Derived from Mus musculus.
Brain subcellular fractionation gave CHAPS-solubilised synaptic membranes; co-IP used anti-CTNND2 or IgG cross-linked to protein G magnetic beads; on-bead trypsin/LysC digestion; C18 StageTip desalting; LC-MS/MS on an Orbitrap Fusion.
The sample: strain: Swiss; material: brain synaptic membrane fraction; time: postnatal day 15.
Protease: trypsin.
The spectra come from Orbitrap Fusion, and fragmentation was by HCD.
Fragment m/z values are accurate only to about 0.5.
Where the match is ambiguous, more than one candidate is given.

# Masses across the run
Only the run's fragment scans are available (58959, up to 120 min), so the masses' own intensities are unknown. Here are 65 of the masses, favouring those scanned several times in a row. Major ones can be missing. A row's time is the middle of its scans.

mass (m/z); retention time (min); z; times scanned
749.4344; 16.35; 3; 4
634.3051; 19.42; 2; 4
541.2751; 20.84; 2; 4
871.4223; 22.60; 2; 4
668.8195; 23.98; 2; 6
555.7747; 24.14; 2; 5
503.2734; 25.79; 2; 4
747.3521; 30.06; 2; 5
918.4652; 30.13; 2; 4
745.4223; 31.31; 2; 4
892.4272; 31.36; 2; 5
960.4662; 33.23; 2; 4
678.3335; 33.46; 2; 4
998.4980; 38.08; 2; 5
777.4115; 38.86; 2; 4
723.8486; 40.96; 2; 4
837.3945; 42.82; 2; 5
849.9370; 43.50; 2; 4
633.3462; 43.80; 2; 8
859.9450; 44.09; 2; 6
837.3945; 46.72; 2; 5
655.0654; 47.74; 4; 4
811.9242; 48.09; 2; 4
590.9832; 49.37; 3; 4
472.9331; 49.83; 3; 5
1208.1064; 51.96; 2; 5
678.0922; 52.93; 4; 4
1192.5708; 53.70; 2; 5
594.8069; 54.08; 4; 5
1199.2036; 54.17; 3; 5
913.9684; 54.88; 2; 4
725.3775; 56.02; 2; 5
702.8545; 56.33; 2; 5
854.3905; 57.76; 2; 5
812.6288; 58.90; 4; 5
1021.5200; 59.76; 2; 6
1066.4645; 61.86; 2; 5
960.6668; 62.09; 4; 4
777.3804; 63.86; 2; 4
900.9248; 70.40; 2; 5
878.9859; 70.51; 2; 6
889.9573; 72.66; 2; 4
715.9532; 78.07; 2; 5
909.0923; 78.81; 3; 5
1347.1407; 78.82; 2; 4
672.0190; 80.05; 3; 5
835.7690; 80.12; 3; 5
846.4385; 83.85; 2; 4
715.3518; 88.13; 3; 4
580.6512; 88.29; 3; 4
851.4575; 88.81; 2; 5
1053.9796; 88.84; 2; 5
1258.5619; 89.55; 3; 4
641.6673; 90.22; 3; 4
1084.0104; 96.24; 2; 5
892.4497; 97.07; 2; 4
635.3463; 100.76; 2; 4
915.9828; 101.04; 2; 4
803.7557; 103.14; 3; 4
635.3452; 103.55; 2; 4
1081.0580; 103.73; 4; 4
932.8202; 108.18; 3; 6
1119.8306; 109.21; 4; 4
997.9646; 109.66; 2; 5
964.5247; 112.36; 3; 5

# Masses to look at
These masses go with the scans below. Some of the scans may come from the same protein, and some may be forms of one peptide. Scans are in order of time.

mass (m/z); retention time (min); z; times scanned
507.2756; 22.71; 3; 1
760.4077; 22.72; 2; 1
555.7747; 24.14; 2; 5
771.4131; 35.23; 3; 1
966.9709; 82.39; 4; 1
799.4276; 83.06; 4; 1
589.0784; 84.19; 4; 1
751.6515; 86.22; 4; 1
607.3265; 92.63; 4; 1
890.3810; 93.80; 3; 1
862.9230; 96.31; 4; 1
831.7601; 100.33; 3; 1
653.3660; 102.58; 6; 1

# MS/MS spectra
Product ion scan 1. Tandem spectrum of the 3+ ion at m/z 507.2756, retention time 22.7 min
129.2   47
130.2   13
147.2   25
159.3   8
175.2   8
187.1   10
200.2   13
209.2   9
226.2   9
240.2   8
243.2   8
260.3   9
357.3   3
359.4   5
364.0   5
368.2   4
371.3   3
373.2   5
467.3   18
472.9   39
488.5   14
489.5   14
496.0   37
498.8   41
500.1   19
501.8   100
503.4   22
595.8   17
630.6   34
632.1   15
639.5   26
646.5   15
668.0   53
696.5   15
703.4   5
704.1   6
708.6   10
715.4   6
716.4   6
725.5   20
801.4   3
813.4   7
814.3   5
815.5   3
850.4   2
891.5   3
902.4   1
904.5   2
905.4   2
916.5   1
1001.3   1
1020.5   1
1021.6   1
Best hit: NKQEEFQKEVLK
Confidence in the match: 99%
Fragment matches:
  129.2 y1-H2O
  147.2 y1
  226.2 b2-NH3
  260.3 y2
  359.4 y3
  364.0 y6-H2O++
  371.3 b3
  373.2 y6++
  488.5 y4
  500.1 b4
  630.6 y10-H2O++ or b10++
  639.5 y10++
  703.4 y11++
  891.5 y7
  904.5 b7

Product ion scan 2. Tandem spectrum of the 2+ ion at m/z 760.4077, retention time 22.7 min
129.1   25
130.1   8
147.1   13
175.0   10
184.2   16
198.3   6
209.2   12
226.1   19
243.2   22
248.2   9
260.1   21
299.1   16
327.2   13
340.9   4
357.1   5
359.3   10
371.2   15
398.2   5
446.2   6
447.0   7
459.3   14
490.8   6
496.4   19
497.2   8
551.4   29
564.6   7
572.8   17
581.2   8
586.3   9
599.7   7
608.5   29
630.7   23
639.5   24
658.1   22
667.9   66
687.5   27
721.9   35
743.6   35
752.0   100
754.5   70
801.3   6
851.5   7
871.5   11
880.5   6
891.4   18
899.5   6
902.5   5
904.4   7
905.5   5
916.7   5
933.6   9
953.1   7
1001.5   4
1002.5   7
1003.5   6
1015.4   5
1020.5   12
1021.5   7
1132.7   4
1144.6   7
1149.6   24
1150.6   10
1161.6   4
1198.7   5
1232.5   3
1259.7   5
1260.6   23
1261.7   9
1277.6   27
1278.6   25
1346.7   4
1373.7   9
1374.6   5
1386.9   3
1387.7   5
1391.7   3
Same neutral mass as scan 1, at another charge and at about the same time. Shared peaks include scan 1's b3, b7, y1, y2, y3, y7 and y10++.
Best hit: NKQEEFQKEVLK
Confidence in the match: 99%
Fragment matches:
  129.1 y1-H2O
  147.1 y1
  226.1 b2-NH3
  243.2 b2
  260.1 y2
  359.3 y3
  371.2 b3
  446.2 y7++
  581.2 b9++
  639.5 y10++
  687.5 b11++
  891.4 y7
  904.4 b7
  905.5 b7 isotope
  1002.5 y8-H2O
  1015.4 b8-NH3
  1020.5 y8
  1021.5 y8 isotope
  1144.6 b9-NH3
  1149.6 y9
  1150.6 y9 isotope
  1161.6 b9
  1232.5 a10
  1259.7 y10-H2O
  1260.6 b10
  1261.7 b10 isotope
  1277.6 y10
  1278.6 y10 isotope
  1373.7 b11
  1374.6 b11 isotope
  1387.7 y11-H2O

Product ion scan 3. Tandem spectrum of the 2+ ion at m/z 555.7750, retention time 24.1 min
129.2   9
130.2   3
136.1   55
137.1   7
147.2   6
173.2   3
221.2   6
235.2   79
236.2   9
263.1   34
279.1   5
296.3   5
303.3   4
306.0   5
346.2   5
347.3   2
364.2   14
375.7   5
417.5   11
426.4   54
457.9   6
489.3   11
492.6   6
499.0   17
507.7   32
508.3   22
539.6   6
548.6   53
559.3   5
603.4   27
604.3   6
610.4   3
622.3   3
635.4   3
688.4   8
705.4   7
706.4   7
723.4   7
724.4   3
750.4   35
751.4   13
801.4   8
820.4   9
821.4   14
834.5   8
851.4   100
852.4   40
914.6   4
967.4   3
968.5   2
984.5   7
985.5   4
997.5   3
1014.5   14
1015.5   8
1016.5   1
Best hit: FPDENFTLK
Confidence in the match: 35%
Other contenders: other (65%)
Fragment matches:
  129.2 y1-H2O
  147.2 y1
  489.3 b4
  508.3 y4
  603.4 b5
  604.3 b5 isotope
  750.4 b6
  834.5 b7-NH3
  851.4 b7
  852.4 b7 isotope

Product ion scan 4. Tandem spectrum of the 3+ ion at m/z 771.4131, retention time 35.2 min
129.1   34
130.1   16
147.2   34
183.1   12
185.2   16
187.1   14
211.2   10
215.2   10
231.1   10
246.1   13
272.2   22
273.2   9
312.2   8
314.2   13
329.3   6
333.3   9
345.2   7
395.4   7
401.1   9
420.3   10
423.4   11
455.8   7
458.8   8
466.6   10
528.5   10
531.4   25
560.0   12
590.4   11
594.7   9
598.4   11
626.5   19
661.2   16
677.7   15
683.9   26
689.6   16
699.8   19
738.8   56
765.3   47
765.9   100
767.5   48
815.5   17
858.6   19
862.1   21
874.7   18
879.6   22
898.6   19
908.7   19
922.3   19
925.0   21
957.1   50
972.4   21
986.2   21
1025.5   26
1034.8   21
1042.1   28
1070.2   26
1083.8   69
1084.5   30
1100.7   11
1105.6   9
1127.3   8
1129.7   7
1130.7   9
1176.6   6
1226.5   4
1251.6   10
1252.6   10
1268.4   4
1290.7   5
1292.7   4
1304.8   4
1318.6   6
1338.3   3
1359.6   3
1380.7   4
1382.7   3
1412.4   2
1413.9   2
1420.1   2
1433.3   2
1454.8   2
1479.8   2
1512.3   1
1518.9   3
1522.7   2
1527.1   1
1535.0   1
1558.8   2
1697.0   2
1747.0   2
Best hit: SRKPEPVQTLDEARDGISSVK
Confidence in the match: 99%
Fragment matches:
  129.1 y1-H2O
  147.2 y1
  187.1 b3++
  246.1 y2
  333.3 y3
  420.3 y4
  531.4 y10++
  560.0 b10-H2O++
  590.4 y6
  598.4 b5
  626.5 b11++
  765.3 precursor-H2O+++
  862.1 b15++
  922.3 y17++ or b8
  1083.8 b20++
  1176.6 y11
  1251.6 b11
  1380.7 b12
  1518.9 y14

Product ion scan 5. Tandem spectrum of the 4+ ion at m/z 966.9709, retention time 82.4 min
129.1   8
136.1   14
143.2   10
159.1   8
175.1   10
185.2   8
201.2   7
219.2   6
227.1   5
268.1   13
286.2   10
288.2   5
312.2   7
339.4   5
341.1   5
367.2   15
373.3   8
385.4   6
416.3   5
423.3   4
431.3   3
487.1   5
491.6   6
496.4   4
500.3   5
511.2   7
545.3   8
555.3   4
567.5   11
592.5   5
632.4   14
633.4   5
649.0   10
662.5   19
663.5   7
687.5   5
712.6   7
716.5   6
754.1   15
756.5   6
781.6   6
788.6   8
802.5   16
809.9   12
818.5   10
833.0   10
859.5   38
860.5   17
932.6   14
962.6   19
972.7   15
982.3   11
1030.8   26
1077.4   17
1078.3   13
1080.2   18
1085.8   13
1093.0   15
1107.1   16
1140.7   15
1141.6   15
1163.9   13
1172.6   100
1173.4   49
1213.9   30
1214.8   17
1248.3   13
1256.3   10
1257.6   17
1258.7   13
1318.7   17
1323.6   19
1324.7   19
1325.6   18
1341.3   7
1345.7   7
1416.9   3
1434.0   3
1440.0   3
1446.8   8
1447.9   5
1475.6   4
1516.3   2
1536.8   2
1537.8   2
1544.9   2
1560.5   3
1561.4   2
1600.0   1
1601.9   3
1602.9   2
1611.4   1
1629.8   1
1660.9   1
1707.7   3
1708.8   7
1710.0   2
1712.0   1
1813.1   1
Best hit: YLPREVDPLVYNMSHEDPGNVSYSEIGGLSEQIR picked at isotope +1
Confidence in the match: 98%
Fragment matches:
  136.1 Imm-Y
  175.1 y1
  288.2 y2
  373.3 y6++
  416.3 y3
  487.1 y9++
  545.3 y4
  632.4 y5
  633.4 y5 isotope
  802.5 y7
  859.5 y8
  860.5 y8 isotope
  962.6 precursor-H2O++++
  972.7 y9
  1107.1 b19++
  1213.9 b21++
  1248.3 b22-H2O++
  1345.7 b11
  1446.8 b25++
  1537.8 y14
  1560.5 b28++
  1708.8 y16

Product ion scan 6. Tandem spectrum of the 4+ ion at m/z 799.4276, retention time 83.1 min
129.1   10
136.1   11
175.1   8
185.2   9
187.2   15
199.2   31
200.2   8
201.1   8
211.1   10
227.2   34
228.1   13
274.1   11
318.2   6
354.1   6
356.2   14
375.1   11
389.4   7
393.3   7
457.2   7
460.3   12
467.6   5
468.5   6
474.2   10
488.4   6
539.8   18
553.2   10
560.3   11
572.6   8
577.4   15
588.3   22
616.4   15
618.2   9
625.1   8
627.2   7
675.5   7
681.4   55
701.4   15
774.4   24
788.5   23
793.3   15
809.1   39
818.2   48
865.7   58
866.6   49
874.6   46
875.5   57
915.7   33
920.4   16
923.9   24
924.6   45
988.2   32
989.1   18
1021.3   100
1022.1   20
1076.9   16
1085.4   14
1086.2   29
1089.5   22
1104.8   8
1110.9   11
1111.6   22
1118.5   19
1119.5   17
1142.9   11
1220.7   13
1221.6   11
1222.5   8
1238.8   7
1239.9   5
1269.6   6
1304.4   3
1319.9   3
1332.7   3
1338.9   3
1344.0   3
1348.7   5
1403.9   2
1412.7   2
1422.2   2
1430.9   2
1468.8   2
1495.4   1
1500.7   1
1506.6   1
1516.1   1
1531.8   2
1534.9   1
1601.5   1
Best hit: AVRDTLLASHPSAEVSIVQMDVSSLQSVVR
Confidence in the match: 98%
Fragment matches:
  175.1 y1
  187.2 y3++
  274.1 y2
  356.2 y3-NH3
  460.3 y4
  588.3 y5
  625.1 b12++
  701.4 y6
  774.4 b15++ or b22+++
  788.5 y7
  809.1 b16-H2O++
  818.2 b16++
  874.6 b17++
  875.5 y8
  923.9 b18++
  988.2 b19++
  1089.5 y10
  1110.9 b21++
  1220.7 y11
  1221.6 y11 isotope
  1238.8 b24-H2O++
  1304.4 b25++
  1319.9 b13
  1348.7 y12

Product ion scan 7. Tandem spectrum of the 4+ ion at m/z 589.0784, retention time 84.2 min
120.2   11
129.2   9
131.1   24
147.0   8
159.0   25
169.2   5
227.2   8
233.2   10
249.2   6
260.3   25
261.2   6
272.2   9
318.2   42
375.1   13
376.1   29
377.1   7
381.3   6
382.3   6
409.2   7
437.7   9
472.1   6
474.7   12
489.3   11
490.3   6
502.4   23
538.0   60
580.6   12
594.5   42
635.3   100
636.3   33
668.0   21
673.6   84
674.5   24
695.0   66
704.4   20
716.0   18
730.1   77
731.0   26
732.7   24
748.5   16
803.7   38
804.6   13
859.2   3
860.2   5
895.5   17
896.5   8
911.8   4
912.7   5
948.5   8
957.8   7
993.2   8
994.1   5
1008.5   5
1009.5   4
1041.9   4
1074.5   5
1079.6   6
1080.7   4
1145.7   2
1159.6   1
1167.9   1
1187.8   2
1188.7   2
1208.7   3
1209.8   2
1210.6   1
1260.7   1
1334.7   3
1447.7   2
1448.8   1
Best hit: SALPALGREHLEALFLPYDLK
Confidence in the match: 99%
Fragment matches:
  120.2 Imm-F
  129.2 y1-H2O
  131.1 a2
  147.0 y1
  159.0 b2
  260.3 y2
  272.2 b3
  318.2 y5++
  375.1 y3
  635.3 y5
  636.3 y5 isotope
  673.6 b13++
  695.0 y18+++
  730.1 y12++ or b14++
  732.7 y19+++
  748.5 y6
  803.7 b15++
  860.2 b16++
  895.5 y7 or b9
  948.5 y16-H2O++
  957.8 y16++
  993.2 y17++
  1008.5 y8
  1079.6 y9
  1080.7 y9 isotope
  1145.7 b11
  1208.7 y10
  1209.8 y10 isotope

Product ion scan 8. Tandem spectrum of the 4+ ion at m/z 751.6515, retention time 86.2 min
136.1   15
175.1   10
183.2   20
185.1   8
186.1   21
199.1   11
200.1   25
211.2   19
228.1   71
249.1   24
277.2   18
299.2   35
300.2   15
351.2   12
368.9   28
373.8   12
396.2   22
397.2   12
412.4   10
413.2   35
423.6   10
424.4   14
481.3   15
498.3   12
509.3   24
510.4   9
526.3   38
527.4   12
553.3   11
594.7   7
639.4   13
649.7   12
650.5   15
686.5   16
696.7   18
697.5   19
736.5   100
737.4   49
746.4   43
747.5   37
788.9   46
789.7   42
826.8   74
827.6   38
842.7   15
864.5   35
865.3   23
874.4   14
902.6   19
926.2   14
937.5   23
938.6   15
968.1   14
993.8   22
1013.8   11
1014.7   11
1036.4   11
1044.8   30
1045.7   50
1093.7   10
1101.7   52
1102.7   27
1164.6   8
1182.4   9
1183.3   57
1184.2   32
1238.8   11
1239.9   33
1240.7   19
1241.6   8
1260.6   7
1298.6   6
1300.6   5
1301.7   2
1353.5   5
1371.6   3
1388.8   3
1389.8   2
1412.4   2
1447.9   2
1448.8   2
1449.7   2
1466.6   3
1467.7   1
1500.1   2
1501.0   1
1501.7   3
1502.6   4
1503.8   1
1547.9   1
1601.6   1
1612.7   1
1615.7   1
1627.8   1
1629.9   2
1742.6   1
Best hit: LNANILYLCSSQHVNLDQLQPLHTLR
Confidence in the match: 99%
Fragment matches:
  136.1 Imm-Y
  175.1 y1
  200.1 a2
  211.2 b2-NH3
  228.1 b2
  299.2 b3
  368.9 y6++
  396.2 b4-NH3
  413.2 b4
  498.3 a5
  509.3 b5-NH3 or y4-NH3
  526.3 y4 or b5
  553.3 y9++ or b10++
  639.4 y5 or b6
  736.5 y6
  737.4 y6 isotope
  826.8 y21+++ or b15-H2O++
  842.7 y14++
  864.5 y7
  865.3 y7 isotope
  902.6 y23+++
  926.2 y24+++
  993.8 y17++
  1101.7 y19++
  1164.6 a11
  1183.3 y20++ or b21++
  1239.9 y21++ or b22++
  1353.5 y23++
  1388.8 y24++
  1447.9 y12

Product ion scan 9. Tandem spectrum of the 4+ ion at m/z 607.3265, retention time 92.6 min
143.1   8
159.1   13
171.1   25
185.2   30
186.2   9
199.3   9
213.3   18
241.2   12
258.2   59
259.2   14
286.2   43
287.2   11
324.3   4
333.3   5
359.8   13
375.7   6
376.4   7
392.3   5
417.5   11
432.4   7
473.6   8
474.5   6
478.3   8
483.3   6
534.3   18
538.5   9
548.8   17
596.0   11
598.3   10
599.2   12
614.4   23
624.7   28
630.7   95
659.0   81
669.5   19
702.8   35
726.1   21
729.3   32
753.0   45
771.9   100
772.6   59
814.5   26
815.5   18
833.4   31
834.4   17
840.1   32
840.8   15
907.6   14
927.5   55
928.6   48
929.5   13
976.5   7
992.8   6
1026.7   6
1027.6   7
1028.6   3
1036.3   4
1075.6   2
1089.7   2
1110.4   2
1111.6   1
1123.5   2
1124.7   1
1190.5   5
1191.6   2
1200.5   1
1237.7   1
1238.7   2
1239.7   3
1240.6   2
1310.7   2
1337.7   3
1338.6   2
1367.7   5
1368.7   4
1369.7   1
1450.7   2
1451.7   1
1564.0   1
Best hit: LGANSGLHIIIFDEIDAICKQR
Confidence in the match: 99%
Fragment matches:
  143.1 a2
  171.1 b2
  286.2 y2-NH3
  324.3 y5++
  359.8 y6++
  375.7 b8++
  417.5 y7++
  432.4 b9++
  473.6 y8++
  483.3 b6-NH3
  534.3 y4
  538.5 y9++
  596.0 y10++
  669.5 y11++
  726.1 y12++
  729.3 y19+++
  753.0 y20+++
  771.9 y21+++
  833.4 y7
  834.4 y7 isotope
  907.6 y15++
  976.5 b10
  992.8 y17++
  1036.3 y18++
  1075.6 y9
  1089.7 b11
  1190.5 y10
  1191.6 y10 isotope
  1337.7 y11
  1338.6 y11 isotope
  1450.7 y12
  1451.7 y12 isotope
  1564.0 y13

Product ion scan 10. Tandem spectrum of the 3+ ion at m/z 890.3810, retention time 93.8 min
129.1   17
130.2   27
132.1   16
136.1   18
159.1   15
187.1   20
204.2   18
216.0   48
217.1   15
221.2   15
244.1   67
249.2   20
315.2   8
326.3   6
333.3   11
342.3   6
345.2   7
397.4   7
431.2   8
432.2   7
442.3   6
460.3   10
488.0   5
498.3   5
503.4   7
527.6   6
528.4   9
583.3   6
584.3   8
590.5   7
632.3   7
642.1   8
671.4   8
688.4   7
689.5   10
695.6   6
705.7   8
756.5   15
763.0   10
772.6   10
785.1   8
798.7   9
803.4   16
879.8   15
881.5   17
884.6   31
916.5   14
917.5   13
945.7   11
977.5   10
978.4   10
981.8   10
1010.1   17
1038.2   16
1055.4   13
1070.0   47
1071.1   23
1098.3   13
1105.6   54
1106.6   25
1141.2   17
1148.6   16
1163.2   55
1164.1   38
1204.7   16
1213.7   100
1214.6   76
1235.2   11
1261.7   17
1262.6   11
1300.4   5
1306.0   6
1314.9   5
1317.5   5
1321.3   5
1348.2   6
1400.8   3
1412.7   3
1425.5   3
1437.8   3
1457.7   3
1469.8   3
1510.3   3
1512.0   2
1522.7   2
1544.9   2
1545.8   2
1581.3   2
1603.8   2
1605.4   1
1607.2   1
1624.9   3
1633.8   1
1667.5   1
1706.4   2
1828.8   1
Best hit: GWTDACE[-18.0106]M[+15.9949]YCTQDLHDLGSLVEGK
Confidence in the match: 50%
Other contenders: GWTDACEM[+15.9949]YCT[-18.0106]QDLHDLGSLVEGK (20%); GWTDACEM[+15.9949]YCTQD[-18.0106]LHDLGSLVEGK (5%); other (25%)
The doubt is over which residue is modified.
Fragment matches for the leading candidate:
  129.1 y1-H2O
  130.2 y1-NH3
  136.1 Imm-Y
  159.1 Imm-W
  187.1 y2-NH3
  204.2 y2
  216.0 a2
  244.1 b2
  315.2 y3-H2O
  333.3 y3
  345.2 b3
  460.3 b4
  584.3 y11++
  632.3 y6
  642.1 y12++
  671.4 y7-H2O
  689.5 y7
  705.7 y13++
  756.5 y14++
  884.6 precursor-H2O+++
  1055.4 b9
  1070.0 y19++
  1105.6 y20++
  1163.2 y21++
  1204.7 y22-H2O++
  1213.7 y22++

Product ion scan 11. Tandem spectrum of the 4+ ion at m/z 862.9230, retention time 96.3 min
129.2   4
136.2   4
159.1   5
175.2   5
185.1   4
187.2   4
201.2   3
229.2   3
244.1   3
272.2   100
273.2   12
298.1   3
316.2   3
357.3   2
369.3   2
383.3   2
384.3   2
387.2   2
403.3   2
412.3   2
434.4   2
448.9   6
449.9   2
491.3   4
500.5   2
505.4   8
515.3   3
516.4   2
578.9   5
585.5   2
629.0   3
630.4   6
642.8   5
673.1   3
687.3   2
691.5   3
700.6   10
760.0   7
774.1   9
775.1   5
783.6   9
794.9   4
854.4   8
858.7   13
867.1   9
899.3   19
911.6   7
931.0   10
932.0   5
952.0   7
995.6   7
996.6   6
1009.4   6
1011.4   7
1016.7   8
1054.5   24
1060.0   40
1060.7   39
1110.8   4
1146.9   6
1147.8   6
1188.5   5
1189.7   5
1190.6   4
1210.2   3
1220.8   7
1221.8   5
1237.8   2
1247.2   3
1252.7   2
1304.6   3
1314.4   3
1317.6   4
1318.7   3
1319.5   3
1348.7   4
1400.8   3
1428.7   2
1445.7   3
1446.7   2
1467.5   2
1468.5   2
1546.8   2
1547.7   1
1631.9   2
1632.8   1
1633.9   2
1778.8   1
Best hit: LDSLKDSHIFQDFWQETAESLNTLDKDPR
Confidence in the match: 99%
Fragment matches:
  159.1 Imm-W
  175.2 y1
  201.2 a2
  229.2 b2
  272.2 y2
  298.1 b3-H2O
  316.2 b3
  387.2 y3
  448.9 b8++
  505.4 b9++
  515.3 y4
  578.9 b10++
  630.4 y5
  642.8 b11++
  700.6 b12++
  774.1 b13++
  794.9 y14++
  867.1 b14++
  931.0 b15++
  952.0 y16++
  995.6 b16++
  1009.4 b9
  1054.5 y9-NH3
  1060.0 b27+++
  1220.8 y20++
  1546.8 b13
  1547.7 b13 isotope

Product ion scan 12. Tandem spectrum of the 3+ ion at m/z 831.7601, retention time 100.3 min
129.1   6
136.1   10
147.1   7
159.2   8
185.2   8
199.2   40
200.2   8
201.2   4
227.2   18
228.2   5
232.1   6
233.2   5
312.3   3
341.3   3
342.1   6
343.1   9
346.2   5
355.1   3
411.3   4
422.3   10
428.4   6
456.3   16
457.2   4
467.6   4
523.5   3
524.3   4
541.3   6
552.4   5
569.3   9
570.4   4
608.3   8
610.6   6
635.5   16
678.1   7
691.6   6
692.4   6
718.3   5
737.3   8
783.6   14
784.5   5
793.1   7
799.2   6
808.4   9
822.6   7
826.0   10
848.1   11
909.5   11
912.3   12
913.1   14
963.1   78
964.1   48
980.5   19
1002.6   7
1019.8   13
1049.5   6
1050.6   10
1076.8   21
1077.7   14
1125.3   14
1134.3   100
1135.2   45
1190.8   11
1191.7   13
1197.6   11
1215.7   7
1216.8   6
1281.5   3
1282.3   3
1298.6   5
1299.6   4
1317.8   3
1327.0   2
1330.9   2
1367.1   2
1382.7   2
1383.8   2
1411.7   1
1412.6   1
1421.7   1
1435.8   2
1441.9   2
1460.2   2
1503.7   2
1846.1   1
Best hit: IIDNITEEGRQLMATAESVFQK
Confidence in the match: 99%
Fragment matches:
  129.1 y1-H2O
  147.1 y1
  199.2 a2
  227.2 b2
  342.1 b3
  422.3 y3
  456.3 b4
  457.2 b4 isotope
  541.3 a5
  569.3 b5
  570.4 b5 isotope
  608.3 y5
  635.5 b11++
  737.3 y6
  783.6 y14++
  793.1 b14++
  808.4 y7
  826.0 precursor-H2O+++
  848.1 y15++
  909.5 y8
  912.3 y16++
  963.1 y17++
  980.5 y9
  1019.8 y18++
  1076.8 y19++
  1125.3 y20-H2O++
  1134.3 y20++
  1190.8 y21++
  1382.7 b12
  1383.8 b12 isotope

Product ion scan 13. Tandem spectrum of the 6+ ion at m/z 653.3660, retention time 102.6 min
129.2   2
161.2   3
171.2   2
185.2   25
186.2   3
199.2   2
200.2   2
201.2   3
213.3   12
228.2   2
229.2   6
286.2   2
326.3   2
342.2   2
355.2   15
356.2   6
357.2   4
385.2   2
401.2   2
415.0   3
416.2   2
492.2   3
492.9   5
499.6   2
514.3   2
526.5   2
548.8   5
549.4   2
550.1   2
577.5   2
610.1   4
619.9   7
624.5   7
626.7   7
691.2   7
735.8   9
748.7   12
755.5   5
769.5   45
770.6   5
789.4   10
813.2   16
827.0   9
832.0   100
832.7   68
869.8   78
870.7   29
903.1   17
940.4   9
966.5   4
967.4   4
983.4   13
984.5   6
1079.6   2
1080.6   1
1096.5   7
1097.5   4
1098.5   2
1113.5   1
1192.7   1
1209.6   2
Best hit: IDGVEQLNNILVIGMTNRPDLIDEALLRPGRLEVK picked at isotope +1
Confidence in the match: 95%
Fragment matches:
  129.2 y1-H2O
  201.2 a2
  228.2 y2-H2O
  286.2 b3
  385.2 b4
  514.3 b5
  691.2 y12++
  735.8 y19+++
  748.7 y13++
  755.5 b7
  769.5 y20+++
  813.2 y21+++
  832.0 y22+++
  869.8 y23+++
  940.4 y25+++
  966.5 b9-NH3
  983.4 b9
  984.5 b9 isotope
  1079.6 b10-NH3
  1080.6 b10-NH3 isotope
  1096.5 b10
  1097.5 b10 isotope
  1209.6 b11

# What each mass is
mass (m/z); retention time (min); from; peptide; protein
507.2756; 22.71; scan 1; NKQEEFQKEVLK; Atg14
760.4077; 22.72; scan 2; NKQEEFQKEVLK; Atg14
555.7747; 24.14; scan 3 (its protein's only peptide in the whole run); FPDENFTLK (only a guess); Ppif, if the peptide is right (rests on one peptide)
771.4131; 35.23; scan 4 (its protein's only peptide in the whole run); SRKPEPVQTLDEARDGISSVK; Wdr83 (rests on one peptide)
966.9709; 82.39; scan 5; YLPREVDPLVYNMSHEDPGNVSYSEIGGLSEQIR picked at isotope +1; Psmc6
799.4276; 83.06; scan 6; AVRDTLLASHPSAEVSIVQMDVSSLQSVVR; Hsd17b7
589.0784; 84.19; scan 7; SALPALGREHLEALFLPYDLK; Nat10
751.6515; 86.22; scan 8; LNANILYLCSSQHVNLDQLQPLHTLR; Atg14
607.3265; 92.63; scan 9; LGANSGLHIIIFDEIDAICKQR; Nsf
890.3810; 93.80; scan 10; GWTDACE[-18.0106]M[+15.9949]YCTQDLHDLGSLVEGK (uncertain); Rnf213, if the peptide is right
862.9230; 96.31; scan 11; LDSLKDSHIFQDFWQETAESLNTLDKDPR; Rnf213
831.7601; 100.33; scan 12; IIDNITEEGRQLMATAESVFQK; Rnf213
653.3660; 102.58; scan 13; IDGVEQLNNILVIGMTNRPDLIDEALLRPGRLEVK picked at isotope +1; Nsf

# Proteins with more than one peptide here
- Scans 1, 2 and 8: 2 peptides of Beclin 1-associated autophagy-related key regulator (Atg14, Q8CDJ3). These scans cover residues 87-98 and 351-376 of its 492 residues.
- Scans 9 and 13: 2 peptides of Vesicle-fusing ATPase (Nsf, P46460). These scans cover residues 316-337 and 358-392 of its 744 residues.
- Scans 11 and 12: 2 peptides of E3 ubiquitin-protein ligase RNF213 (Rnf213, E9Q555). These scans cover residues 1047-1068 and 1200-1228 of its 5148 residues. Scan 10 may belong here too.